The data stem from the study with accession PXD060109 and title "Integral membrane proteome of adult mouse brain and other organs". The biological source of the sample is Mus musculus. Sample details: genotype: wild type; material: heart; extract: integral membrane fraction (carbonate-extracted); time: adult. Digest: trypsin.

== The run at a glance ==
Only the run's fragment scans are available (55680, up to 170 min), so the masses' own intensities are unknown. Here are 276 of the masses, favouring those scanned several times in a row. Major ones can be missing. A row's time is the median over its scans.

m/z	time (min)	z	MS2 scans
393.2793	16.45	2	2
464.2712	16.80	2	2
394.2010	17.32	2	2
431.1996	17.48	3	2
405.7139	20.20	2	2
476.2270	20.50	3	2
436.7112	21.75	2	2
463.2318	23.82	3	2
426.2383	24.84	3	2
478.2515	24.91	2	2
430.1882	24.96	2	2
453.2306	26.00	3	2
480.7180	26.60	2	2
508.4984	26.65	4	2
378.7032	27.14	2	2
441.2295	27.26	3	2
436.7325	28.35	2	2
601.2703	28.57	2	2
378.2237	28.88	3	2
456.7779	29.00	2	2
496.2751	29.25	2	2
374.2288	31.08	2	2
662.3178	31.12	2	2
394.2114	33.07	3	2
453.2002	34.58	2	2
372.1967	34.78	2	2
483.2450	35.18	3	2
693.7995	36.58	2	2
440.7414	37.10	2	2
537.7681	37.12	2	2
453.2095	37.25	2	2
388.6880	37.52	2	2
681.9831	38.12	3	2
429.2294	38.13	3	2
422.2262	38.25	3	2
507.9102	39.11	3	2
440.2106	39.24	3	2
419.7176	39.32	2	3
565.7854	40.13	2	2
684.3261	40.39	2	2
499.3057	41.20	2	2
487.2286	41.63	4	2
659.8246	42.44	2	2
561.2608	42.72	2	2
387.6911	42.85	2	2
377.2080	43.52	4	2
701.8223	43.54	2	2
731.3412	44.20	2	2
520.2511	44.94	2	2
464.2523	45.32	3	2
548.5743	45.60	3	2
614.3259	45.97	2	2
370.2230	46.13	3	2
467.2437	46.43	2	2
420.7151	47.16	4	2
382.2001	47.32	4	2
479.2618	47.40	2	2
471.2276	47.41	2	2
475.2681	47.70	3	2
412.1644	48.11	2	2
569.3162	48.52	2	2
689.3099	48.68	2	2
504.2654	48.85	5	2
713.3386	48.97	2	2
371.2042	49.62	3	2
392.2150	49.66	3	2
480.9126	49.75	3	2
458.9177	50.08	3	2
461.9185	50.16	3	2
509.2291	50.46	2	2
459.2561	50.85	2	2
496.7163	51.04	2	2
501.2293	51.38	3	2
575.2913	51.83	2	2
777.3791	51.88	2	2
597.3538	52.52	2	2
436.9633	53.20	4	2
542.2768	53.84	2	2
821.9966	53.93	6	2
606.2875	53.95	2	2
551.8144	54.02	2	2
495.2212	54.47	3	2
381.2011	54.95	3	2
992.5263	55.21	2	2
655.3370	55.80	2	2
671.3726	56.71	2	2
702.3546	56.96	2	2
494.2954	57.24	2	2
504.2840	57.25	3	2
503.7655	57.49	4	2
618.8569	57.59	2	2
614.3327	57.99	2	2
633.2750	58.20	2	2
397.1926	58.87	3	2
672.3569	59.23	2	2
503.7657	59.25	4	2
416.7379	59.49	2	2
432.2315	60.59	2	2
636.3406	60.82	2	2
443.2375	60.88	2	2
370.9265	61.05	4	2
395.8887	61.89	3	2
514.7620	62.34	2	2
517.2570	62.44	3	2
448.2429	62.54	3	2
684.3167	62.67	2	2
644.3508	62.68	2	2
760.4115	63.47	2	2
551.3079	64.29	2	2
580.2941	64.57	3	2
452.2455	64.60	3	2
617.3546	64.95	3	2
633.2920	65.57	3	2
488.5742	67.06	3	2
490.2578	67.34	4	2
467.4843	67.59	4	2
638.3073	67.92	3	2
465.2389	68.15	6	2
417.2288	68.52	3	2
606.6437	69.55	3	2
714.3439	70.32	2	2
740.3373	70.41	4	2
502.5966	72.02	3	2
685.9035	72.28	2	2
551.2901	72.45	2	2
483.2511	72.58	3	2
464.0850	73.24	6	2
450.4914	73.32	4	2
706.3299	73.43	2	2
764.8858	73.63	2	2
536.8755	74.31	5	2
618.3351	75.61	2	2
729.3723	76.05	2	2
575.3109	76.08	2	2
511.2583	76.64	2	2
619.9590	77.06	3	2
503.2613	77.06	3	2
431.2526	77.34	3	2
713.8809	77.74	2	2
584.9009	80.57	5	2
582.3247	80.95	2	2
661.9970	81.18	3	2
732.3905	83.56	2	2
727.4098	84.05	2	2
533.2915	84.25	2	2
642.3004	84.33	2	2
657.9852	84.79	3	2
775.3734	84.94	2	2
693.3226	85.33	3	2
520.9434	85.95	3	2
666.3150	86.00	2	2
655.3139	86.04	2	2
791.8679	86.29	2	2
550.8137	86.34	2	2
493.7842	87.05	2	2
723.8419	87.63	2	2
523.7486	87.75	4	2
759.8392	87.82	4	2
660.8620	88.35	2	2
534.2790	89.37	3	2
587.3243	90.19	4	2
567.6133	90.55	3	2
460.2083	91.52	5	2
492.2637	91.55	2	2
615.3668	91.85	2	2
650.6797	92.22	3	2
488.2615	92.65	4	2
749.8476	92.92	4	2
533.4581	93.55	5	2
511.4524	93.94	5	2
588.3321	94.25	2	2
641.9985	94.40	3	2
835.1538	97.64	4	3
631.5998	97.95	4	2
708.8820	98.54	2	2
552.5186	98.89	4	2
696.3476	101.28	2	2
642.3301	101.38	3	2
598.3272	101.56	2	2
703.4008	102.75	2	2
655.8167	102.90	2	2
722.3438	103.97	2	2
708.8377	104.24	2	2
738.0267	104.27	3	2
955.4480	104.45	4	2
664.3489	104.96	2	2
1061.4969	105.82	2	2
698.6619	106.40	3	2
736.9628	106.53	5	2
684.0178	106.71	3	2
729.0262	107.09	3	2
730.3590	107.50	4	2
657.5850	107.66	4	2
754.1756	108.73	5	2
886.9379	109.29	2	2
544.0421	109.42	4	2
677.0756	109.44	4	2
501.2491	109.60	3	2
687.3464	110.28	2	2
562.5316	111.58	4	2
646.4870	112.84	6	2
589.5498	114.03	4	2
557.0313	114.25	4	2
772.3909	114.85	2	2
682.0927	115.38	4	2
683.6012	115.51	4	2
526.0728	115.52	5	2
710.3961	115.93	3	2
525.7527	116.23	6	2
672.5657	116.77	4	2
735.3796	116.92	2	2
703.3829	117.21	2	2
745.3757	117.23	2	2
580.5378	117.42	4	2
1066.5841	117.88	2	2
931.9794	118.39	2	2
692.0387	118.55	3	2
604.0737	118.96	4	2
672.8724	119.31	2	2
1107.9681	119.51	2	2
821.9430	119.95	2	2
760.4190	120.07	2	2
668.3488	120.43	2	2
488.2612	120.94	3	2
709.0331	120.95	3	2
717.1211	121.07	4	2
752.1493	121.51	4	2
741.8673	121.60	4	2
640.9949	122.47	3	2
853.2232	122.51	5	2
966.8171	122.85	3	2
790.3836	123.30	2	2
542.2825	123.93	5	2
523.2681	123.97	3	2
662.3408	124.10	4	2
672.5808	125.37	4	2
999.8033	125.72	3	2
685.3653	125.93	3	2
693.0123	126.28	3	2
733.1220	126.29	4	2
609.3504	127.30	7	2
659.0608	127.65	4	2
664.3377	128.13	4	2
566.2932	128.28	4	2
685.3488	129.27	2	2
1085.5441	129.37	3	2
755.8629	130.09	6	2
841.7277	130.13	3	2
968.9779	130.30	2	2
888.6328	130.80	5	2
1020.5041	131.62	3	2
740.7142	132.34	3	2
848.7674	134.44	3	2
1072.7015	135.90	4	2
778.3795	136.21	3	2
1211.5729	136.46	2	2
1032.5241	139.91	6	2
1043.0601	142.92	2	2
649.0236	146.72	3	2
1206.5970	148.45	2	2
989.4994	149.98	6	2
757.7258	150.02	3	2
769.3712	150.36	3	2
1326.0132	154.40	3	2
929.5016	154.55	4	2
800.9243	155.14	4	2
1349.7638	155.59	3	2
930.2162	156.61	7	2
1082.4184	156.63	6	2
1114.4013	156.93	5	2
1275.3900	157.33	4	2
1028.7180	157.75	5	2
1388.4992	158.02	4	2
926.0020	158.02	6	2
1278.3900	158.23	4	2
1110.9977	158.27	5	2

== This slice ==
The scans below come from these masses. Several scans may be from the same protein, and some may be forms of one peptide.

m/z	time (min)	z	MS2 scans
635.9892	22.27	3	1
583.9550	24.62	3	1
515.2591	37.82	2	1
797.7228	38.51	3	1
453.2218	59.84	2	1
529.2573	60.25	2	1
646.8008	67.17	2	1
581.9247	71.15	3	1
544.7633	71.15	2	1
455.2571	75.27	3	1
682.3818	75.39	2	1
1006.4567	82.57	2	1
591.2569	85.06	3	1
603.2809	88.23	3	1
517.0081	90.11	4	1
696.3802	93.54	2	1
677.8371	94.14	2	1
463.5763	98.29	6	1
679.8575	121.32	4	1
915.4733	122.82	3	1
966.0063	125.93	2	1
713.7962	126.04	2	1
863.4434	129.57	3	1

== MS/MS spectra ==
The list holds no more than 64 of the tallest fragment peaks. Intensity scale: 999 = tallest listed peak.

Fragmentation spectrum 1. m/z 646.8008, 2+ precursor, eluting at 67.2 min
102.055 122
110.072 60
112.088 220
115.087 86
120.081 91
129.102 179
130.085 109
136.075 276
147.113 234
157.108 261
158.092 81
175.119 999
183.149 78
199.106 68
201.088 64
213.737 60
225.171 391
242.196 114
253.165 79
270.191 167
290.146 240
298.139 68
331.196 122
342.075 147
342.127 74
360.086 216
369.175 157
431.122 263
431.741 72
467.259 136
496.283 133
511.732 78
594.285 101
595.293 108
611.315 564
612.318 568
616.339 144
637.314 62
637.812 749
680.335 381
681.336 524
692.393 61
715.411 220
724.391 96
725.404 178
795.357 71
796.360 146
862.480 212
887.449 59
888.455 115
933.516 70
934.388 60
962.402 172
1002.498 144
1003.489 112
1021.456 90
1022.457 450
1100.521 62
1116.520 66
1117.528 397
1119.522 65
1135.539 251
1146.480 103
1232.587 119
Annotation: y(1) +K = 147.113, y(3) +PS = 331.196, y(5) +RE = 616.339, y(6) +V = 715.411, y(7) +F = 862.480, y(7)^2 = 431.741, y(8) +A = 933.516, y(8)^2 = 467.259, b(3) +C[Pyro-carbamidomethyl]SE = 360.086, b(4) +A = 431.122, b(8) = 962.402, b(10) +PS = 1146.480, y(1)-18 = 129.102, y(1)-17 = 130.085, b(3)-18 = 342.075, imm. E = 102.055, imm. R-17 = 112.088, imm. F = 120.081
Putative peptide: C[Pyro-carbamidomethyl]SEAFVREPSK
Estimated confidence: tentative
Not ruled out: -
Source protein: Carnitine O-palmitoyltransferase 2, mitochondrial (Cpt2, P52825), if the peptide is right

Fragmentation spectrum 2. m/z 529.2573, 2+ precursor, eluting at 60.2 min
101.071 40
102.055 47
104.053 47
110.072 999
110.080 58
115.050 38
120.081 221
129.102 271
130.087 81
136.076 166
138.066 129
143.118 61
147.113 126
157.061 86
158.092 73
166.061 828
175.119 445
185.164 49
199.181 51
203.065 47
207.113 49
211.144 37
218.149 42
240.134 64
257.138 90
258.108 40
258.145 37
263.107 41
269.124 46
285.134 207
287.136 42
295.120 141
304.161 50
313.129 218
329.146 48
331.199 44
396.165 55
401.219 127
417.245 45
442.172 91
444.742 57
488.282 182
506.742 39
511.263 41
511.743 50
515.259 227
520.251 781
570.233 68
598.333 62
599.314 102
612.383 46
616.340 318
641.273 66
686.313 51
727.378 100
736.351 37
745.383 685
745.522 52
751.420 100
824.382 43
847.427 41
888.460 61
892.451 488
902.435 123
Annotation: y(1) +R = 175.119, y(2) +E = 304.161, y(3) +I = 417.245, y(4) +A = 488.282, y(5) +Q = 616.340, y(6) +E = 745.383, y(7) +F = 892.451, b(1) +[Formyl]-H = 166.061, b(2) +F = 313.129, b(3) +E = 442.172, b(4) +Q = 570.233, b(5) +A = 641.273, y(1)-17 = 158.092, y(2)-17 = 287.136, y(5)-18 = 598.333, y(5)-17 = 599.314, y(6)-18 = 727.378, b(2)-18 = 295.120, a(1) = 138.066, a(2) = 285.134, p-18^2 = 520.251, internal-EQ = 258.108, internal-EQA = 329.146, imm. Q = 101.071, imm. E = 102.055, imm. H = 110.072, imm. F = 120.081
Putative peptide: [Formyl]-HFEQAIER
Estimated confidence: fairly confident
Not ruled out: -
Source protein: Mitochondrial inner membrane m-AAA protease component AFG3L2 (Afg3l2, Q8JZQ2) (or a close relative)

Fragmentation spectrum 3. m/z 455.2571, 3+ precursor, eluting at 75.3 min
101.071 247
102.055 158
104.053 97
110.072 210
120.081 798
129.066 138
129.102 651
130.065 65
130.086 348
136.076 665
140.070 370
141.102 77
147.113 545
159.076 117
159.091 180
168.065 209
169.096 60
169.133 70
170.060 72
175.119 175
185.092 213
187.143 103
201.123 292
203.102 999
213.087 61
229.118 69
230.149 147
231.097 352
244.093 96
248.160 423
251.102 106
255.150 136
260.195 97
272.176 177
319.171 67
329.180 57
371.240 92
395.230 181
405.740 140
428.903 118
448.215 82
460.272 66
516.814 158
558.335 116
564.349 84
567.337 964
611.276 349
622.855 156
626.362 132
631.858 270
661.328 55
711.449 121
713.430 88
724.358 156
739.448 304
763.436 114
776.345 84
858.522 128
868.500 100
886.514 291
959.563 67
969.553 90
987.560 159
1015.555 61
Annotation: y(1) +K = 147.113, y(2) +T = 248.160, y(3) +F = 395.230, y(7) = 763.436, y(8)^2 +R = 460.272, y(9)^2 +I = 516.814, y(10)^2 +T = 567.337, y(11)^2 +E = 631.858, b(2) +TE = 231.097, y(1)-18 = 129.102, y(1)-17 = 130.086, y(2)-18 = 230.149, y(10)-18^2 = 558.335, y(11)-18^2 = 622.855, b(2)-18 = 213.087, a(2) = 203.102, internal-PA-28 = 141.102, internal-AS = 159.076, internal-PA = 169.096, internal-SI = 201.123, internal-TIR = 371.240, imm. E = 102.055, imm. F = 120.081
Putative peptide: TETIRPASIFTK
Estimated confidence: confident
Not ruled out: -
Source protein: Carnitine O-palmitoyltransferase 2, mitochondrial (Cpt2, P52825)

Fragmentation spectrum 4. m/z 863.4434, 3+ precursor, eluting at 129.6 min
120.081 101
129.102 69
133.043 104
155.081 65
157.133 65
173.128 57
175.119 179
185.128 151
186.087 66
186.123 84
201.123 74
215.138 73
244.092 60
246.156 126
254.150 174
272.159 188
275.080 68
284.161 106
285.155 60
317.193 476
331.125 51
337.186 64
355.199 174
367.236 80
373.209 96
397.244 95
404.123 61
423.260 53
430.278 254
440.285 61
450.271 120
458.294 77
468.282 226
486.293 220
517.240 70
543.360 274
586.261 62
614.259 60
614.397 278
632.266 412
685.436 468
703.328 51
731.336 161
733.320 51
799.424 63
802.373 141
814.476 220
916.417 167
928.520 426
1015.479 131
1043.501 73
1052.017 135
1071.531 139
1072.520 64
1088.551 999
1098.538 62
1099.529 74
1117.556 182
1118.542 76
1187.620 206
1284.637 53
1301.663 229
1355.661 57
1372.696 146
Annotation: y(1) +R = 175.119, y(2) +A = 246.156, y(3) +A = 317.193, y(4) +I = 430.278, y(5) +L = 543.360, y(6) +A = 614.397, y(7) +A = 685.436, y(8) +E = 814.476, y(9) +N = 928.520, y(10) +C[Carbamidomethyl] = 1088.551, y(11) +V = 1187.620, y(12) +N = 1301.663, y(13) +A = 1372.696, y(21)^2 = 1052.017, b(2) +LA = 185.128, b(3) +S = 272.159, b(5) +LT = 486.293, b(12) = 1117.556, y(10)-17 = 1071.531, y(12)-17 = 1284.637, y(13)-17 = 1355.661, y(21)-17^2 = 1043.501, b(3)-18 = 254.150, b(4)-18 = 367.236, b(5)-18 = 468.282, a(2) = 157.133, a(5) = 458.294, internal-PG = 155.081, internal-SL-28 = 173.128, internal-AN = 186.087, internal-SL = 201.123, internal-LT = 215.138, internal-NE = 244.092, internal-C[Carbamidomethyl]N = 275.080, internal-VAN = 285.155, internal-SGAD = 331.125, internal-ASLT = 373.209, internal-C[Carbamidomethyl]NE = 404.123, internal-PGFSGA = 517.240, imm. F = 120.081, imm. C(cam) = 133.043
Putative peptide: LASLTPGFSGADVANVC[Carbamidomethyl]NEAALIAAR
Estimated confidence: confident
Not ruled out: -
Source protein: Mitochondrial inner membrane m-AAA protease component AFG3L2 (Afg3l2, Q8JZQ2)

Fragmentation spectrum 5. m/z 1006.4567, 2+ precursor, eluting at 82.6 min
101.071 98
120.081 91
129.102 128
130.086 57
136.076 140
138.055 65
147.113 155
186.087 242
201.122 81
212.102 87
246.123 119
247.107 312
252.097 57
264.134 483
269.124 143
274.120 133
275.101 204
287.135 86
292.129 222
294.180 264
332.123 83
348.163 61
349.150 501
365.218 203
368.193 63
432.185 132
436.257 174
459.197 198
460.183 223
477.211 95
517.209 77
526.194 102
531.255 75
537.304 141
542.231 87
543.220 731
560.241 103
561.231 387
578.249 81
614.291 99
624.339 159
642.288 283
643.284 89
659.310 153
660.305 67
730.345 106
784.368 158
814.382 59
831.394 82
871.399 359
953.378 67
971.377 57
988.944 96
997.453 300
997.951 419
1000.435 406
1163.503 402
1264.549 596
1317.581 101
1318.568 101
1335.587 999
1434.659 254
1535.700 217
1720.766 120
Annotation: y(1) +K = 147.113, y(2) +F = 294.180, y(3) +A = 365.218, y(4) +A = 436.257, y(5) +T = 537.304, y(6) +S = 624.339, y(7) +C[Carbamidomethyl] = 784.368, y(8) +S = 871.399, y(9) +E = 1000.435, y(10) +Y = 1163.503, y(11) +T = 1264.549, y(12) +A = 1335.587, y(13) +V = 1434.659, y(14) +T = 1535.700, y(16) +GQ = 1720.766, b(2) +QY = 292.129, b(3) +G = 349.150, b(4) +Q = 477.211, b(5) +T = 578.249, y(1)-18 = 129.102, y(1)-17 = 130.086, y(12)-18 = 1317.581, y(12)-17 = 1318.568, b(2)-18 = 274.120, b(2)-17 = 275.101, b(3)-17 = 332.123, b(4)-18 = 459.197, b(4)-17 = 460.183, b(5)-18 = 560.241, b(5)-17 = 561.231, b(6)-18 = 659.310, b(6)-17 = 660.305, b(7)-18 = 730.345, b(8)-18 = 831.394, a(1) = 101.071, a(2) = 264.134, p-18^2 = 997.453, p-17^2 = 997.951, internal-GQ = 186.087, internal-TV = 201.122, internal-GQT-18 = 269.124, internal-GQT = 287.135, imm. F = 120.081, imm. Y = 136.076
Putative peptide: QYGQTVATYESC[Carbamidomethyl]STAAFK
Estimated confidence: confident
Not ruled out: -
Source protein: Carnitine O-palmitoyltransferase 2, mitochondrial (Cpt2, P52825)

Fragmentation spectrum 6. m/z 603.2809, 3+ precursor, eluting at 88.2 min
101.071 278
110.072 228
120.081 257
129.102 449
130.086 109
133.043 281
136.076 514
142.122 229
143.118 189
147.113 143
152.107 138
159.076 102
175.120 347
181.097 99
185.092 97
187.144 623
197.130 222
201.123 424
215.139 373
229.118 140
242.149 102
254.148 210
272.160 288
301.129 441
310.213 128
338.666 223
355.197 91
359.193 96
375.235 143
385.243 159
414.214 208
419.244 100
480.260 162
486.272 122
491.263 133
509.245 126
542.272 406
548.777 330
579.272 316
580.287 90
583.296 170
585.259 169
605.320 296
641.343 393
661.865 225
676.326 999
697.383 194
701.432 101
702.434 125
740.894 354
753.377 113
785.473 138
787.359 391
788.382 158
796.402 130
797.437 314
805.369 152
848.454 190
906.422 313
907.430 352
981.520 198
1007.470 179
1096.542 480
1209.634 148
Annotation: -
Putative peptide: unassigned

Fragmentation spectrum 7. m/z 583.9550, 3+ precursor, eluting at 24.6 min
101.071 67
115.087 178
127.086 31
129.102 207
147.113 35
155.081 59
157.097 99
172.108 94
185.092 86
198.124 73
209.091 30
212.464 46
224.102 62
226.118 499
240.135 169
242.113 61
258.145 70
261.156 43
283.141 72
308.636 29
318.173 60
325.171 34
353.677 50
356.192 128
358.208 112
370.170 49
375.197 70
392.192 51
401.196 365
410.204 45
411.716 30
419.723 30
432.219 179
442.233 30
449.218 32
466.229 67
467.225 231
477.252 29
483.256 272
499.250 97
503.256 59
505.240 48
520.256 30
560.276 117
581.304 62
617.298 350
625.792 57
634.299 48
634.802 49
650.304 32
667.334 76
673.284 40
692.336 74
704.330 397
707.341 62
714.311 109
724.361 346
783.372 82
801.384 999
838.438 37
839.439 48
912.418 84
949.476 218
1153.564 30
Annotation: y(1) +K = 147.113, y(3) +GG = 261.156, y(4) +G = 318.173, y(5) +G = 375.197, y(6) +G = 432.219, y(7) +A = 503.256, y(8) +G = 560.276, y(9) +G = 617.298, y(10) +S = 704.330, y(11) +P = 801.384, y(11)^2 = 401.196, y(16)^2 = 634.299, b(2) +KE = 258.145, b(4) +PQ = 483.256, b(6) +PS = 667.334, b(7) +G = 724.361, b(9) +PQ = 949.476, y(1)-18 = 129.102, y(11)-18 = 783.372, y(11)-18^2 = 392.192, y(12)-17 = 912.418, y(13)-17^2 = 505.240, y(16)-17^2 = 625.792, b(2)-18 = 240.135, b(4)-17 = 466.229, b(6)-17 = 650.304, b(6)-18^2 = 325.171, b(7)-17 = 707.341, b(7)-18^2 = 353.677, internal-GP-28 = 127.086, internal-GP = 155.081, internal-PS-28 = 157.097, internal-PS = 185.092, internal-PQ-28 = 198.124, internal-PSG-18 = 224.102, internal-PQ = 226.118, internal-PSG = 242.113, internal-GPQ = 283.141, internal-QPSG = 370.170, internal-PQPS = 410.204, internal-PQPSG = 467.225, imm. Q = 101.071, y(16)^2 isotope = 634.802
Putative peptide: KEPQPSGPQPSGGAGGGGGK
Estimated confidence: confident
Not ruled out: -
Source protein: Mitochondrial inner membrane m-AAA protease component AFG3L2 (Afg3l2, Q8JZQ2)

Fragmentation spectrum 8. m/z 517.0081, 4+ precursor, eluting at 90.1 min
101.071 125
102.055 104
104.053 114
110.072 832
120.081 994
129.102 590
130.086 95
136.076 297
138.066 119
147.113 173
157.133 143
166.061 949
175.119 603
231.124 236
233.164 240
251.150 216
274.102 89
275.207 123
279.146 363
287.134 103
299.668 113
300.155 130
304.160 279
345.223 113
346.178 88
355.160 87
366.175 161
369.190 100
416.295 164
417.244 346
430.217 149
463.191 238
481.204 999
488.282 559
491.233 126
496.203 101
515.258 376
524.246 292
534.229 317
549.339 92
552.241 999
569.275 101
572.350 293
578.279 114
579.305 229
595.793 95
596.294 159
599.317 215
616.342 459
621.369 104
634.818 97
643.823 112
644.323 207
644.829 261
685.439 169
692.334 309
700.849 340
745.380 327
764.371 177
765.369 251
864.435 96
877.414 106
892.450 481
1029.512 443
Compared with scan 2, the neutral mass is about 1007.50 Da heavier. Recurring here: scan 2's b(1), y(1), y(2), y(3), y(4), y(5), y(6) and y(7).
Annotation: y(1) +R = 175.119, y(2) +E = 304.160, y(3) +I = 417.244, y(4) +A = 488.282, y(5) +Q = 616.342, y(6) +E = 745.380, y(7) +F = 892.450, y(8) +H = 1029.512, y(8)^2 = 515.258, y(9)^2 +K = 579.305, y(10)^2 +E = 643.823, y(11)^2 +N = 700.849, y(15)^3 = 596.294, b(1) +[Formyl]-H = 166.061, b(2) +L = 279.146, b(3) +S = 366.175, b(4) +D = 481.204, b(5) +A = 552.241, b(9)^3 = 346.178, y(2)-17 = 287.134, y(5)-17 = 599.317, y(5)-18^2 = 299.668, y(10)-18^2 = 634.818, y(11)-17^2 = 692.334, b(4)-18 = 463.191, b(5)-18 = 534.229, b(10)-18^2 = 578.279, a(1) = 138.066, a(2) = 251.150, a(5) = 524.246, internal-SDA = 274.102, internal-DAI = 300.155, imm. Q = 101.071, imm. E = 102.055, imm. H = 110.072, imm. F = 120.081
Putative peptide: [Formyl]-HLSDAINEKHFEQAIER
Estimated confidence: leaning
Not ruled out: HLS[Formyl]DAINEKHFEQAIER (doubtful)
These differ only in where the modification sits.
Source protein: Mitochondrial inner membrane m-AAA protease component AFG3L2 (Afg3l2, Q8JZQ2)

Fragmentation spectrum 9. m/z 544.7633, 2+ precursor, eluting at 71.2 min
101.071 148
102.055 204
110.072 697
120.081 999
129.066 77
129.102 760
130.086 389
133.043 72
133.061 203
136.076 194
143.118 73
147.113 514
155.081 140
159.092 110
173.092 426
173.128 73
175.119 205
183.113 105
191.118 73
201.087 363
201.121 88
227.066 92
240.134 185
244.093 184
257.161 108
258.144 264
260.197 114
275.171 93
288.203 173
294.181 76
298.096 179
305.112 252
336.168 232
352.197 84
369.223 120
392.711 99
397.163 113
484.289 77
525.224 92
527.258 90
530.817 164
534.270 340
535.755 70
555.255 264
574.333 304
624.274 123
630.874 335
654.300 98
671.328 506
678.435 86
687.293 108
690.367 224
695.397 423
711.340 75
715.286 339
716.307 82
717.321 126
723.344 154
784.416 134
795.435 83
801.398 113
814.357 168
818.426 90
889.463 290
Annotation: y(1) +K = 147.113, y(2) +Q = 275.171, y(4) +C[Carbamidomethyl]V = 534.270, y(5) +H = 671.328, y(5)^2 = 336.168, y(6) +L = 784.416, y(6)^2 = 392.711, b(2) +[Formyl]-EF = 305.112, b(4) +LH = 555.255, b(5) +C[Carbamidomethyl] = 715.286, b(6) +V = 814.357, y(1)-18 = 129.102, y(1)-17 = 130.086, y(2)-18 = 257.161, y(2)-17 = 258.144, y(5)-17 = 654.300, a(4) = 527.258, a(5) = 687.293, p-18^2 = 535.755, internal-HC[Carbamidomethyl] = 298.096, internal-HC[Carbamidomethyl]V = 397.163, internal-HC[Carbamidomethyl]VQ = 525.224, imm. Q = 101.071, imm. E = 102.055, imm. H = 110.072, imm. F = 120.081, imm. C(cam) = 133.043
Putative peptide: [Formyl]-EFLHC[Carbamidomethyl]VQK
Estimated confidence: fairly confident
Not ruled out: -
Source protein: Carnitine O-palmitoyltransferase 2, mitochondrial (Cpt2, P52825)

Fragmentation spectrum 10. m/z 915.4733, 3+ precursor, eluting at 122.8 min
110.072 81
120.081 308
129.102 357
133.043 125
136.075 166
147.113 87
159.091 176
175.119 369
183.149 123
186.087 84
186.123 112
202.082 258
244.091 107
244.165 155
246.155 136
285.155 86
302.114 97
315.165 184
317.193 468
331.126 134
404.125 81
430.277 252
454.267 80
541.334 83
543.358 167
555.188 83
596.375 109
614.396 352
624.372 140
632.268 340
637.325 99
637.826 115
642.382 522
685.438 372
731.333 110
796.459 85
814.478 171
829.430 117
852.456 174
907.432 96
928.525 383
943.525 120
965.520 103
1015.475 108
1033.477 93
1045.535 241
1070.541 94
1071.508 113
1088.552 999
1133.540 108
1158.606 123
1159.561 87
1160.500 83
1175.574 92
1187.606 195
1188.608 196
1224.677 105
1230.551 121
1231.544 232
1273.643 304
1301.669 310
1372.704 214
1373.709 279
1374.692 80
Against scan 4, the neutral mass is about 156.09 Da heavier. Shared peaks include scan 4's y(5), y(6), y(7), y(8), y(9), y(10), y(11) and y(12). Moved by the same mass: that scan's b(5) to 642.382 (b(6) here), b(12) to 1273.643 (b(13) here).
Annotation: y(1) +R = 175.119, y(2) +A = 246.155, y(3) +A = 317.193, y(4) +I = 430.277, y(5) +L = 543.358, y(6) +A = 614.396, y(7) +A = 685.438, y(8) +E = 814.478, y(9) +N = 928.525, y(10) +C[Carbamidomethyl] = 1088.552, y(11) +V = 1187.606, y(12) +N = 1301.669, y(16)^2 = 829.430, b(5) = 541.334, b(6) +T = 642.382, b(8) +PG = 796.459, b(9) +F = 943.525, b(12) +SGA = 1158.606, b(13) +D = 1273.643, b(13)^2 = 637.325, b(14) +V = 1372.704, y(10)-17 = 1071.508, b(6)-18 = 624.372, b(11)-17 = 1070.541, internal-AN = 186.087, internal-NE = 244.091, internal-VAN = 285.155, internal-SGAD = 331.126, internal-C[Carbamidomethyl]NE = 404.125, imm. F = 120.081, imm. C(cam) = 133.043, b(13)^2 isotope = 637.826, y(11) isotope = 1188.608, b(14) isotope = 1373.709
Putative peptide: KLAS[Formyl]LTPGFSGADVANVC[Carbamidomethyl]NEAALIAAR
Estimated confidence: leaning
Not ruled out: [Formyl]-KLASLTPGFSGADVANVC[Carbamidomethyl]NEAALIAAR (doubtful)
These differ only in where the modification sits.
Source protein: Mitochondrial inner membrane m-AAA protease component AFG3L2 (Afg3l2, Q8JZQ2), if the peptide is right

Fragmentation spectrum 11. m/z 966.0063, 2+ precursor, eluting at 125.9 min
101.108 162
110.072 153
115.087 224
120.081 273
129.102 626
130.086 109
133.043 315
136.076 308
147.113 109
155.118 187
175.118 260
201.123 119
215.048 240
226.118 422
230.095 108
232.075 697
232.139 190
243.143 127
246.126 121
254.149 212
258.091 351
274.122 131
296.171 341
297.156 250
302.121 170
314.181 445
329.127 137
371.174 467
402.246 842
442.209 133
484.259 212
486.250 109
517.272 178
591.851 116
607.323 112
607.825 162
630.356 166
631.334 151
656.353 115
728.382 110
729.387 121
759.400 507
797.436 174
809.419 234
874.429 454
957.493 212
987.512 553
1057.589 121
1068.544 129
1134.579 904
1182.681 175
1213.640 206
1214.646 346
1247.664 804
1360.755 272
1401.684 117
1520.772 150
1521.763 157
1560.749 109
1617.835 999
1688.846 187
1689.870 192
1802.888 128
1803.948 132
Annotation: y(1) +R = 175.118, y(2) +G = 232.139, y(4) +AV = 402.246, y(5) +D = 517.272, y(6) +I = 630.356, y(7) +E = 759.400, y(8) +D = 874.429, y(9) +I = 987.512, y(10) +F = 1134.579, y(11) +L = 1247.664, y(12) +I = 1360.755, y(13) +C[Carbamidomethyl] = 1520.772, y(14) +P = 1617.835, y(14)^2 = 809.419, y(15) +A = 1688.846, y(16) +N = 1802.888, b(2) +KN = 243.143, b(3) +A = 314.181, b(7) = 797.436, b(9) +FI = 1057.589, b(2)-17 = 226.118, b(3)-18 = 296.171, b(3)-17 = 297.156, a(1) = 101.108, p-17^2 = 957.493, internal-PC[Carbamidomethyl]-28 = 230.095, internal-C[Carbamidomethyl]I-28 = 246.126, internal-PC[Carbamidomethyl] = 258.091, internal-C[Carbamidomethyl]I = 274.122, internal-APC[Carbamidomethyl] = 329.127, internal-PC[Carbamidomethyl]I = 371.174, internal-APC[Carbamidomethyl]I = 442.209, internal-PC[Carbamidomethyl]IL = 484.259, imm. F = 120.081, imm. C(cam) = 133.043, y(13) isotope = 1521.763
Putative peptide: KNAPC[Carbamidomethyl]ILFIDEIDAVGR
Estimated confidence: confident
Not ruled out: -
Source protein: Mitochondrial inner membrane m-AAA protease component AFG3L2 (Afg3l2, Q8JZQ2)

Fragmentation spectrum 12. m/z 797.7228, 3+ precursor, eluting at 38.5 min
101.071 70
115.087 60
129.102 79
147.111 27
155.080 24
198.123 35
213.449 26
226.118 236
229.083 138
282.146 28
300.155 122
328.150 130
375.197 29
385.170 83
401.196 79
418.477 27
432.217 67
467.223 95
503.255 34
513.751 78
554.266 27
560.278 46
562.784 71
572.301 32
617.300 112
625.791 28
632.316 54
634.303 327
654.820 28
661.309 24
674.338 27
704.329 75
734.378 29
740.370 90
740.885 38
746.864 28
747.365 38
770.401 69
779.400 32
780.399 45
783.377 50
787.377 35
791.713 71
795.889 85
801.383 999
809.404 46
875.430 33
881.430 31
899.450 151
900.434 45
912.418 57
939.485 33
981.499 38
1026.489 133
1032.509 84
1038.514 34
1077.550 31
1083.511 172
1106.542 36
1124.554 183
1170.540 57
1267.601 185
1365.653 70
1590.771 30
Against scan 7, the neutral mass is about 641.30 Da heavier. Shared peaks include scan 7's y(6), y(7), y(8), y(9), y(10), y(11), y(11)^2 and y(16)^2. Moved by the same mass: scan 7's b(2) to 899.450 (b(8) here), b(4) to 1124.554 (b(10) here), b(7) to 1365.653 (b(13) here), b(9) to 1590.771 (b(15) here).
Annotation: y(1) +K = 147.111, y(5) = 375.197, y(6) +G = 432.217, y(7) +A = 503.255, y(8) +G = 560.278, y(9) +G = 617.300, y(10) +S = 704.329, y(11) +P = 801.383, y(11)^2 = 401.196, y(13) +PQ = 1026.489, y(13)^2 = 513.751, y(14) +G = 1083.511, y(15) +S = 1170.540, y(16) +P = 1267.601, y(16)^2 = 634.303, y(18)^2 +PQ = 746.864, y(20)^2 +KE = 875.430, y(21)^2 +K = 939.485, y(23)^2 +GE = 1032.509, b(2) +[Formyl]-EA = 229.083, b(3) +V = 328.150, b(4) +G = 385.170, b(7) +EKK = 770.401, b(8) +E = 899.450, b(10) +PQ = 1124.554, b(10)^2 = 562.784, b(12)^2 +PS = 654.820, b(13) +G = 1365.653, b(15) +PQ = 1590.771, b(15)^2 = 795.889, y(1)-18 = 129.102, y(11)-18 = 783.377, y(12)-17 = 912.418, y(16)-17^2 = 625.791, b(8)-18 = 881.430, b(10)-18 = 1106.542, b(10)-17^2 = 554.266, b(13)-18^2 = 674.338, b(15)-17^2 = 787.377, a(3) = 300.155, p-18^3 = 791.713, internal-GP = 155.080, internal-PQ-28 = 198.123, internal-PQ = 226.118, internal-PQPSG = 467.223, imm. Q = 101.071, y(18)^2 isotope = 747.365
Putative peptide: [Formyl]-EAVGEKKEPQPSGPQPSGGAGGGGGK
Estimated confidence: fairly confident
Not ruled out: -
Source protein: Mitochondrial inner membrane m-AAA protease component AFG3L2 (Afg3l2, Q8JZQ2)

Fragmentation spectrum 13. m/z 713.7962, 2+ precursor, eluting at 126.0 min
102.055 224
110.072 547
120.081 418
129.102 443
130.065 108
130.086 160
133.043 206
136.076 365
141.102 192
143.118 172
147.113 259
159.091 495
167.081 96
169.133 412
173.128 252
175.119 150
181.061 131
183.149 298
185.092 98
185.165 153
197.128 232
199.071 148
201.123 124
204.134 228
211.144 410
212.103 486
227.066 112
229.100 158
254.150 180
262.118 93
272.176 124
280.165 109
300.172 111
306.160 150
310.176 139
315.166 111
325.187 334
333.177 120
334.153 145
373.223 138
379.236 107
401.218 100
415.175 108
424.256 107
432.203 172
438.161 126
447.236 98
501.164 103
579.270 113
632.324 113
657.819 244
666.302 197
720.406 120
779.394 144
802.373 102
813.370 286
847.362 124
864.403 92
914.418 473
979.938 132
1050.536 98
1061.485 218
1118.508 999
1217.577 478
Annotation: y(1) +K = 147.113, y(2) +G = 204.134, y(3) +E = 333.177, y(6) +DAL = 632.324, y(7) +F = 779.394, b(4) = 501.164, y(1)-18 = 129.102, y(1)-17 = 130.086, y(3)-18 = 315.166, a(2) = 229.100, imm. E = 102.055, imm. F = 120.081
Putative peptide: C[Pyro-carbamidomethyl]LEDM[Oxidation]FDALEGK
Estimated confidence: doubtful
Not ruled out: -
Source protein: Carnitine O-palmitoyltransferase 2, mitochondrial (Cpt2, P52825), if the peptide is right

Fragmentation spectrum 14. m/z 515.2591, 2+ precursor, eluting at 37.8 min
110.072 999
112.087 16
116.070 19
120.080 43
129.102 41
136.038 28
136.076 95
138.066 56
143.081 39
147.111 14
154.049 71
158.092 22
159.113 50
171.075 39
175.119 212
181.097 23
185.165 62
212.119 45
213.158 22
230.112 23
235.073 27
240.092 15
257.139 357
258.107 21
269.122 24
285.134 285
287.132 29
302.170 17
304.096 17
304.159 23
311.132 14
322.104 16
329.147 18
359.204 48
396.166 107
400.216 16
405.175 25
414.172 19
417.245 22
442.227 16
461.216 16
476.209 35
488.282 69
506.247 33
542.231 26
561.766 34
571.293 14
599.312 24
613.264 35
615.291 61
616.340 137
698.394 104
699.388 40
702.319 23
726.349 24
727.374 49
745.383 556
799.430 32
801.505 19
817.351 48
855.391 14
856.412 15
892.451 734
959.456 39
Relative to scan 2, the neutral mass is about 28.00 Da lighter. Shared peaks include scan 2's y(1), y(2), y(3), y(4), y(5), y(6) and y(7). Moved by the same mass: that scan's b(2) to 285.134, b(3) to 414.172, b(4) to 542.231, b(5) to 613.264.
Annotation: y(1) +R = 175.119, y(2) +E = 304.159, y(3) +I = 417.245, y(4) +A = 488.282, y(5) +Q = 616.340, y(6) +E = 745.383, y(7) +F = 892.451, b(2) +HF = 285.134, b(3) +E = 414.172, b(4) +Q = 542.231, b(5) +A = 613.264, b(6) +I = 726.349, b(7) +E = 855.391, y(1)-17 = 158.092, y(2)-17 = 287.132, y(3)-17 = 400.216, y(5)-17 = 599.312, y(6)-18 = 727.374, b(3)-18 = 396.166, a(2) = 257.139, p-18^2 = 506.247, internal-EQ-28 = 230.112, internal-EQ = 258.107, internal-EQA-18 = 311.132, internal-EQA = 329.147, internal-FEQ = 405.175, internal-EQAI = 442.227, imm. H = 110.072, imm. R-17 = 112.087, imm. F = 120.080
Putative peptide: HFEQAIER
Estimated confidence: confident
Not ruled out: -
Source protein: Mitochondrial inner membrane m-AAA protease component AFG3L2 (Afg3l2, Q8JZQ2) (or a close relative)

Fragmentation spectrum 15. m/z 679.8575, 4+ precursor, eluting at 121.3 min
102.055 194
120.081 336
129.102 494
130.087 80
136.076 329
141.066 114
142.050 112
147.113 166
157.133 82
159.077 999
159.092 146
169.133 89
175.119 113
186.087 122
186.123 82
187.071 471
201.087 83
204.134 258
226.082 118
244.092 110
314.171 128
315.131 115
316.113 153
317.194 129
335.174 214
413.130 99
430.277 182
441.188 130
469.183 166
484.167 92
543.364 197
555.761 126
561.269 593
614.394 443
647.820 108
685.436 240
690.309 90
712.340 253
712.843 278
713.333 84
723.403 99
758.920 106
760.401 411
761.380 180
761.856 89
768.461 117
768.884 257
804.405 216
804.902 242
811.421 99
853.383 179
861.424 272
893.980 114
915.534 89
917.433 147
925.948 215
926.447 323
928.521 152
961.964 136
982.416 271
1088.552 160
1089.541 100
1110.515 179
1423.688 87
Compared with scan 4, the neutral mass is about 128.09 Da heavier. Recurring here: scan 4's y(1), y(3), y(4), y(5), y(7), y(9) and y(10). Moved by the same mass: that scan's b(5) to 614.394 (b(6) here).
Annotation: y(1) +R = 175.119, y(3) +AA = 317.194, y(4) +I = 430.277, y(5) +L = 543.364, y(7) +AA = 685.436, y(9) +NE = 928.521, y(10) +C[Carbamidomethyl] = 1088.552, b(6) = 614.394, b(8) +PG = 768.461, b(9) +F = 915.534, imm. E = 102.055, imm. F = 120.081
Putative peptide: KLASLTPGFSGADVANVC[Carbamidomethyl]NEAALIAAR
Estimated confidence: fairly confident
Not ruled out: -
Source protein: Mitochondrial inner membrane m-AAA protease component AFG3L2 (Afg3l2, Q8JZQ2)

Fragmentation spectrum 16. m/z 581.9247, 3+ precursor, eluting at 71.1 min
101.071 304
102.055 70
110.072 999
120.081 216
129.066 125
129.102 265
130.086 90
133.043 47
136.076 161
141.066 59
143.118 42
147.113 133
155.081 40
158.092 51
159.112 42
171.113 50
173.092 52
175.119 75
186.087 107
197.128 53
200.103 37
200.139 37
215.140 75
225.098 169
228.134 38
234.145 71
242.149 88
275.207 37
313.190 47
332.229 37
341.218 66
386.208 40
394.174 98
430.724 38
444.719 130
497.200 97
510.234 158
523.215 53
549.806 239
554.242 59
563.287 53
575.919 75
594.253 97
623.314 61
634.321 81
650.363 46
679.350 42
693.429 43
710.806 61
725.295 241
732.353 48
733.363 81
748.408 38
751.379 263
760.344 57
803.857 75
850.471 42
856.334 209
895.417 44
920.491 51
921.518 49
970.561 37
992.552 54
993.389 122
Annotation: y(1) +K = 147.113, y(2) +S = 234.145, y(3) +C[Carbamidomethyl] = 394.174, y(4) +E = 523.215, y(5) +A = 594.253, y(6) +M = 725.295, y(7) +M = 856.334, y(8) +H = 993.389, y(8)^2 = 497.200, y(12)^2 = 710.806, y(13)^2 +V = 760.344, y(14)^2 +S = 803.857, b(2) +HS = 225.098, b(5) +VGE = 510.234, b(6) +L = 623.314, b(7) +Q = 751.379, b(8)^2 +H = 444.719, y(1)-18 = 129.102, y(1)-17 = 130.086, b(7)-18 = 733.363, p-18^3 = 575.919, internal-LQ = 242.149, imm. Q = 101.071, imm. E = 102.055, imm. H = 110.072, imm. C(cam) = 133.043
Putative peptide: HSVGELQHMMAEC[Carbamidomethyl]SK
Estimated confidence: confident
Not ruled out: -
Source protein: Carnitine O-palmitoyltransferase 2, mitochondrial (Cpt2, P52825)

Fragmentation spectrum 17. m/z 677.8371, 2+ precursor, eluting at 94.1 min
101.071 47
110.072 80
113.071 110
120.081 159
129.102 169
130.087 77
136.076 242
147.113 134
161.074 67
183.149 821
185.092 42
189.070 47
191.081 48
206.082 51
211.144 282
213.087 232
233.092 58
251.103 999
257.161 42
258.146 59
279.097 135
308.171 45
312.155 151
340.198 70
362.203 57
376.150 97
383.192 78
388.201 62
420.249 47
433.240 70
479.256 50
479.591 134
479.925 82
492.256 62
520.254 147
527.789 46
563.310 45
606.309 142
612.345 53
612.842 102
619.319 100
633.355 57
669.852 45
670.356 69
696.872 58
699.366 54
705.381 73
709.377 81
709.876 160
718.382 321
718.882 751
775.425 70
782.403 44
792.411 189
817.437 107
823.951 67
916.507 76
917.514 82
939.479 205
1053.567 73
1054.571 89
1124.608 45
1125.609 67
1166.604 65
Annotation: y(1) +K = 147.113, y(4) +TTA = 420.249, y(6) +GE = 606.309, y(7) +V = 705.381, y(8) +S = 792.411, y(9) +F = 939.479, y(12) +GGL = 1166.604, b(2) +GM = 189.070, y(1)-18 = 129.102, y(1)-17 = 130.087, a(2) = 161.074, imm. F = 120.081
Putative peptide: GMGGLFSVGETTAK
Estimated confidence: confident
Not ruled out: -
Source protein: Mitochondrial inner membrane m-AAA protease component AFG3L2 (Afg3l2, Q8JZQ2)

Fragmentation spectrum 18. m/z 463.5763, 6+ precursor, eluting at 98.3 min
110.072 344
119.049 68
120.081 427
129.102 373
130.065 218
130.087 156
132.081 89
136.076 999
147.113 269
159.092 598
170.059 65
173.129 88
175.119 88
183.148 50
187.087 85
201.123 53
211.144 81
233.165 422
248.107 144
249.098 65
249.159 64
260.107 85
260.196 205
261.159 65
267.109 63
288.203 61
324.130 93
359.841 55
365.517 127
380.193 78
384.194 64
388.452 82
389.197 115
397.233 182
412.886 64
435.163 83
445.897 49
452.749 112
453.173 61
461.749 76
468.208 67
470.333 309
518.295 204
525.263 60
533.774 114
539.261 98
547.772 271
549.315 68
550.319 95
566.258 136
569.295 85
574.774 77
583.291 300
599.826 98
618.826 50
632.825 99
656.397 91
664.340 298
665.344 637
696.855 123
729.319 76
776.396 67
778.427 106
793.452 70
Annotation: y(1) +K = 147.113, y(2) +L = 260.196, y(4) +PL = 470.333, y(6) +AD = 656.397, y(7) +H = 793.452, y(7)^2 = 397.233, y(8)^2 +E = 461.749, y(9)^2 +L = 518.295, y(10)^2 +Y = 599.826, b(10)^2 = 547.772, b(10)^3 = 365.517, b(11)^2 +A = 583.291, b(11)^3 = 389.197, b(12)^2 +V = 632.825, b(13)^3 +A = 445.897, b(14)^2 +G = 696.855, y(1)-18 = 129.102, y(1)-17 = 130.087, y(8)-18^2 = 452.749, b(10)-17^2 = 539.261, b(11)-17^2 = 574.774, internal-TV-28 = 173.129, internal-PL-28 = 183.148, internal-TV = 201.123, internal-PL = 211.144, internal-HE-18 = 249.098, internal-HE = 267.109, internal-HAD = 324.130, internal-LEH = 380.193, internal-EHAD = 453.173, imm. H = 110.072, imm. Y = 136.076, imm. W = 159.092
Putative peptide: KTVAYHEAGHAVAGWYLEHADPLLK
Estimated confidence: confident
Not ruled out: -
Source protein: Mitochondrial inner membrane m-AAA protease component AFG3L2 (Afg3l2, Q8JZQ2)

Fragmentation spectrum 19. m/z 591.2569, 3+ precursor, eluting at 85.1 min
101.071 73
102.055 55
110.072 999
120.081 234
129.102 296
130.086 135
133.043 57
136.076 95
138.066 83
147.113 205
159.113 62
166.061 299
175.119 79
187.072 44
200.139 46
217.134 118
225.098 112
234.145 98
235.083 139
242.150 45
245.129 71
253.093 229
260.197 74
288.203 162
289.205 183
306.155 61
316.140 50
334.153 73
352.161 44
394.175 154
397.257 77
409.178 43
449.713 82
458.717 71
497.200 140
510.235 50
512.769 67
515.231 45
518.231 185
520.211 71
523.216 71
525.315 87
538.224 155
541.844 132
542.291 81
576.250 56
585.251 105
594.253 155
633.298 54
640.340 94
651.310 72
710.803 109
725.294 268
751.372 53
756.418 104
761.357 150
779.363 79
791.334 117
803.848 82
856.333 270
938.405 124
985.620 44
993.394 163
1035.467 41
Relative to scan 16, the neutral mass is about 28.00 Da heavier. The peaks in common include that scan's y(4), y(5), y(6), y(7), y(8), y(8)^2, y(12)^2 and y(14)^2. Moved by the same mass, divided by the ion's charge: that scan's b(2) to 253.093, b(5) to 538.224, b(6) to 651.310, b(7) to 779.363, b(8)^2 to 458.717.
Annotation: y(1) +K = 147.113, y(2) +S = 234.145, y(3) +C[Carbamidomethyl] = 394.175, y(4) +E = 523.216, y(5) +A = 594.253, y(6) +M = 725.294, y(7) +M = 856.333, y(8) +H = 993.394, y(8)^2 = 497.200, y(12)^2 = 710.803, y(14)^2 +SV = 803.848, b(1) +[Formyl]-H = 166.061, b(2) +S = 253.093, b(3) +V = 352.161, b(4) +G = 409.178, b(5) +E = 538.224, b(6) +L = 651.310, b(7) +Q = 779.363, b(8)^2 +H = 458.717, y(1)-18 = 129.102, y(1)-17 = 130.086, b(2)-18 = 235.083, b(3)-18 = 334.153, b(5)-18 = 520.211, b(6)-18 = 633.298, b(7)-18 = 761.357, b(8)-18^2 = 449.713, b(9)-18^2 = 515.231, a(1) = 138.066, a(2) = 225.098, a(7) = 751.372, p-18^3 = 585.251, internal-GE = 187.072, internal-LQ = 242.150, imm. Q = 101.071, imm. E = 102.055, imm. H = 110.072, imm. C(cam) = 133.043
Putative peptide: [Formyl]-HSVGELQHMMAEC[Carbamidomethyl]SK
Estimated confidence: leaning
Not ruled out: HS[Formyl]VGELQHMMAEC[Carbamidomethyl]SK (doubtful)
These differ only in where the modification sits.
Source protein: Carnitine O-palmitoyltransferase 2, mitochondrial (Cpt2, P52825)

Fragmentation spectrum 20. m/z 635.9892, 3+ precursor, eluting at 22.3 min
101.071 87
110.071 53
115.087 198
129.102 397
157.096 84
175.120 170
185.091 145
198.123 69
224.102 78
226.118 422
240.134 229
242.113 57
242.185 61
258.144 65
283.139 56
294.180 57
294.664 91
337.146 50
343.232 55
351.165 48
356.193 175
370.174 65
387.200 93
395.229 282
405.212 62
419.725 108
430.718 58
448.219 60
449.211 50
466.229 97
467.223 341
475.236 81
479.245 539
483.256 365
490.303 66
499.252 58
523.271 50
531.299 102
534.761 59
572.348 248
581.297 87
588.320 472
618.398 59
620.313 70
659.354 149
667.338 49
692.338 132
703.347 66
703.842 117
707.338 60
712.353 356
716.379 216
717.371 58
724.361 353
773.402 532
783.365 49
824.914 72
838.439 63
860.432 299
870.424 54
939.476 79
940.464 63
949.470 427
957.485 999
Against scan 7, this peptide measures about 156.10 Da heavier. The peaks in common include that scan's b(2), b(4), b(6), b(7) and b(9). Shifted by that mass: that scan's y(5) to 531.299 (y(6) here), y(6) to 588.320 (y(7) here), y(7) to 659.354 (y(8) here), y(8) to 716.379 (y(9) here), y(9) to 773.402 (y(10) here).
Annotation: y(1) +R = 175.120, y(6) = 531.299, y(7) +G = 588.320, y(7)^2 = 294.664, y(8) +A = 659.354, y(9) +G = 716.379, y(10) +G = 773.402, y(10)^2 = 387.200, y(11) +S = 860.432, y(11)^2 = 430.718, y(12) +P = 957.485, y(12)^2 = 479.245, y(15)^2 +GPQ = 620.313, y(17)^2 +PS = 712.353, y(19)^2 +PQ = 824.914, b(2) +KE = 258.144, b(4) +PQ = 483.256, b(6) +PS = 667.338, b(7) +G = 724.361, b(9) +PQ = 949.470, b(9)^2 = 475.236, y(12)-18 = 939.476, y(12)-17 = 940.464, y(13)-17^2 = 534.761, y(17)-18^2 = 703.347, y(17)-17^2 = 703.842, b(2)-18 = 240.134, b(4)-17 = 466.229, b(7)-17 = 707.338, internal-PS-28 = 157.096, internal-PS = 185.091, internal-PQ-28 = 198.123, internal-PSG-18 = 224.102, internal-PQ = 226.118, internal-PSG = 242.113, internal-GPQ = 283.139, internal-QPSG = 370.174, internal-PQPSG = 467.223, imm. Q = 101.071
Putative peptide: KEPQPSGPQPSGGAGGGGGKR
Estimated confidence: confident
Not ruled out: -
Source protein: Mitochondrial inner membrane m-AAA protease component AFG3L2 (Afg3l2, Q8JZQ2)

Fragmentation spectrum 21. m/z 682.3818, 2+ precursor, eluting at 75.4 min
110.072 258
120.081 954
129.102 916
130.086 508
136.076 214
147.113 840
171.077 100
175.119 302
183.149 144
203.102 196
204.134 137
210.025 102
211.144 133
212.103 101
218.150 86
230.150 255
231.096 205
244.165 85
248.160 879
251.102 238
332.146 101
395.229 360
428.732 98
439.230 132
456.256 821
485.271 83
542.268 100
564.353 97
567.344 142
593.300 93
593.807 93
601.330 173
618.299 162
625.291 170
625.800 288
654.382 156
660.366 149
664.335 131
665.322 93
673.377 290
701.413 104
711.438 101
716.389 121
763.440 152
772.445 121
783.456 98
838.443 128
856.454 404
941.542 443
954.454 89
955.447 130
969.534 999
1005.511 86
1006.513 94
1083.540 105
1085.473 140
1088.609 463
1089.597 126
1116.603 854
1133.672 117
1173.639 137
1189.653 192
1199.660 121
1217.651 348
The same neutral mass as scan 3, at another charge and at about the same time. The peaks in common include scan 3's b(2), y(1), y(2), y(3), y(7) and y(10)^2.
Annotation: y(1) +K = 147.113, y(2) +T = 248.160, y(3) +F = 395.229, y(7) = 763.440, y(10) +TIR = 1133.672, y(10)^2 = 567.344, b(2) +TE = 231.096, b(3) +T = 332.146, b(5) +IR = 601.330, b(8) +PAS = 856.454, b(8)^2 = 428.732, b(9) +I = 969.534, b(9)^2 = 485.271, b(10) +F = 1116.603, b(11) +T = 1217.651, y(1)-18 = 129.102, y(1)-17 = 130.086, y(2)-18 = 230.150, b(8)-18 = 838.443, a(2) = 203.102, a(9) = 941.542, a(10) = 1088.609, a(11) = 1189.653, p-18^2 = 673.377, imm. F = 120.081
Putative peptide: TETIRPASIFTK
Estimated confidence: confident
Not ruled out: -
Source protein: Carnitine O-palmitoyltransferase 2, mitochondrial (Cpt2, P52825)

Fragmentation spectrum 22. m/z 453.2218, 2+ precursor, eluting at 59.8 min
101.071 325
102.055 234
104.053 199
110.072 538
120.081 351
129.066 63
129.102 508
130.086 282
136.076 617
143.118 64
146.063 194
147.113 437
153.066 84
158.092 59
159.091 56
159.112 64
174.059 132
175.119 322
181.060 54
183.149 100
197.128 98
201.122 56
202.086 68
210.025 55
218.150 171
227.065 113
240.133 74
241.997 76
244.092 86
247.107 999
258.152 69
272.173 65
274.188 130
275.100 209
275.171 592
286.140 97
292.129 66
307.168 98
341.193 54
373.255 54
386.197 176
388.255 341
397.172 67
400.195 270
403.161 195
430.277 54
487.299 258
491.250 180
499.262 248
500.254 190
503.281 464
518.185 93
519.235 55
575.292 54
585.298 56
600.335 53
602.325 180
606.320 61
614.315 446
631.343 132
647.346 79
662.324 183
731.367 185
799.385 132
Annotation: y(1) +K = 147.113, y(2) +A = 218.150, y(3) +G = 275.171, y(4) +L = 388.255, y(5) +D = 503.281, y(6) +Q = 631.343, b(2) +[Gln->pyro-Glu]-QY = 275.100, b(3) +Q = 403.161, b(4) +D = 518.185, y(1)-18 = 129.102, y(1)-17 = 130.086, y(2)-17 = 201.122, y(6)-17 = 614.315, y(6)-18^2 = 307.168, a(2) = 247.107, internal-GA = 129.066, internal-QD = 244.092, internal-DLG = 286.140, internal-YQ = 292.129, imm. Q = 101.071, imm. Y = 136.076
Putative peptide: [Gln->pyro-Glu]-QYQDLGAK
Estimated confidence: confident
Not ruled out: -
Source protein: Mitochondrial inner membrane m-AAA protease component AFG3L2 (Afg3l2, Q8JZQ2) (or a close relative)

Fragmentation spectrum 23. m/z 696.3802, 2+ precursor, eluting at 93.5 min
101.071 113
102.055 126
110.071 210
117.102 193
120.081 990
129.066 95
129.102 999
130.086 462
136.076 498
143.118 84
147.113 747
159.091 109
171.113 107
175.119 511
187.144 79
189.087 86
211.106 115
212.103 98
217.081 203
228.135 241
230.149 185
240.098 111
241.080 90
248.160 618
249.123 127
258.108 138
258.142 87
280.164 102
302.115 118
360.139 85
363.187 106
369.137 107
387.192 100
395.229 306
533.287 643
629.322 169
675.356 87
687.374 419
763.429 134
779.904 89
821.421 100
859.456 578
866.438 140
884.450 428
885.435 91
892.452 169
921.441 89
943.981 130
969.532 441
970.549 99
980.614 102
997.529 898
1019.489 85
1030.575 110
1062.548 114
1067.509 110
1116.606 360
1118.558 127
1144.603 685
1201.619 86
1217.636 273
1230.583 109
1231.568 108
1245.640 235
Relative to scan 3, the neutral mass is about 28.00 Da heavier. The peaks in common include that scan's y(1), y(2), y(3) and y(7).
Annotation: y(1) +K = 147.113, y(2) +T = 248.160, y(3) +F = 395.229, y(7) = 763.429, b(3) +[Formyl]-TET = 360.139, b(5) +IR = 629.322, b(8) +PAS = 884.450, b(9) +I = 997.529, b(10) +F = 1144.603, b(11) +T = 1245.640, y(1)-18 = 129.102, y(1)-17 = 130.086, y(2)-18 = 230.149, b(2)-18 = 241.080, b(8)-18 = 866.438, a(1) = 102.055, a(9) = 969.532, a(10) = 1116.606, p-18^2 = 687.374, internal-FT = 249.123, imm. F = 120.081
Putative peptide: [Formyl]-TETIRPASIFTK
Estimated confidence: leaning
Not ruled out: T[Formyl]ETIRPASIFTK (doubtful); TET[Formyl]IRPASIFTK (doubtful)
These differ only in where the modification sits.
Source protein: Carnitine O-palmitoyltransferase 2, mitochondrial (Cpt2, P52825)

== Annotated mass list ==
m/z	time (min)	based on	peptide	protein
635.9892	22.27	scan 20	KEPQPSGPQPSGGAGGGGGKR	Afg3l2
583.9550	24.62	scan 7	KEPQPSGPQPSGGAGGGGGK	Afg3l2
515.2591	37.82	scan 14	HFEQAIER	Afg3l2 (or a close relative)
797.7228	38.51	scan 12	[Formyl]-EAVGEKKEPQPSGPQPSGGAGGGGGK	Afg3l2
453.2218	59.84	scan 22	[Gln->pyro-Glu]-QYQDLGAK	Afg3l2 (or a close relative)
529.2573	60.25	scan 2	[Formyl]-HFEQAIER	Afg3l2 (or a close relative)
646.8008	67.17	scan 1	C[Pyro-carbamidomethyl]SEAFVREPSK (uncertain)	Cpt2, if the peptide is right
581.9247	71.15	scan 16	HSVGELQHMMAEC[Carbamidomethyl]SK	Cpt2
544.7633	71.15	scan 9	[Formyl]-EFLHC[Carbamidomethyl]VQK	Cpt2
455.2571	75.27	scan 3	TETIRPASIFTK	Cpt2
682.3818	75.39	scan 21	TETIRPASIFTK	Cpt2
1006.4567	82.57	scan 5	QYGQTVATYESC[Carbamidomethyl]STAAFK	Cpt2
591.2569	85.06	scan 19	[Formyl]-HSVGELQHMMAEC[Carbamidomethyl]SK (site uncertain)	Cpt2
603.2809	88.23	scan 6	unassigned	-
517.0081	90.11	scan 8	[Formyl]-HLSDAINEKHFEQAIER (site uncertain)	Afg3l2
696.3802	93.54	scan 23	[Formyl]-TETIRPASIFTK (site uncertain)	Cpt2
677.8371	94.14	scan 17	GMGGLFSVGETTAK	Afg3l2
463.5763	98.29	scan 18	KTVAYHEAGHAVAGWYLEHADPLLK	Afg3l2
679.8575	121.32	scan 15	KLASLTPGFSGADVANVC[Carbamidomethyl]NEAALIAAR	Afg3l2
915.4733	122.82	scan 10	KLAS[Formyl]LTPGFSGADVANVC[Carbamidomethyl]NEAALIAAR (uncertain)	Afg3l2, if the peptide is right
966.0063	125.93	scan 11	KNAPC[Carbamidomethyl]ILFIDEIDAVGR	Afg3l2
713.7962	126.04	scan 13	C[Pyro-carbamidomethyl]LEDM[Oxidation]FDALEGK (only a guess)	Cpt2, if the peptide is right
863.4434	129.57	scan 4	LASLTPGFSGADVANVC[Carbamidomethyl]NEAALIAAR	Afg3l2

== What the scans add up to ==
- Scans 2, 4, 7, 8, 11, 12, 14, 15, 17, 18, 20 and 22: 11 peptides of Mitochondrial inner membrane m-AAA protease component AFG3L2 (Afg3l2, Q8JZQ2). These scans cover residues 91-117, 283-296, 331-338, 397-413, 507-550 and 568-592 of its 802 residues. 2 of the peptides could also come from a close relative. Scan 10 may belong here too.
- Scans 3, 5, 9, 16, 19, 21 and 23: 4 peptides of Carnitine O-palmitoyltransferase 2, mitochondrial (Cpt2, P52825). These scans cover residues 478-495, 499-510, 523-537 and 635-642 of its 658 residues. Scans 1 and 13 may belong here too.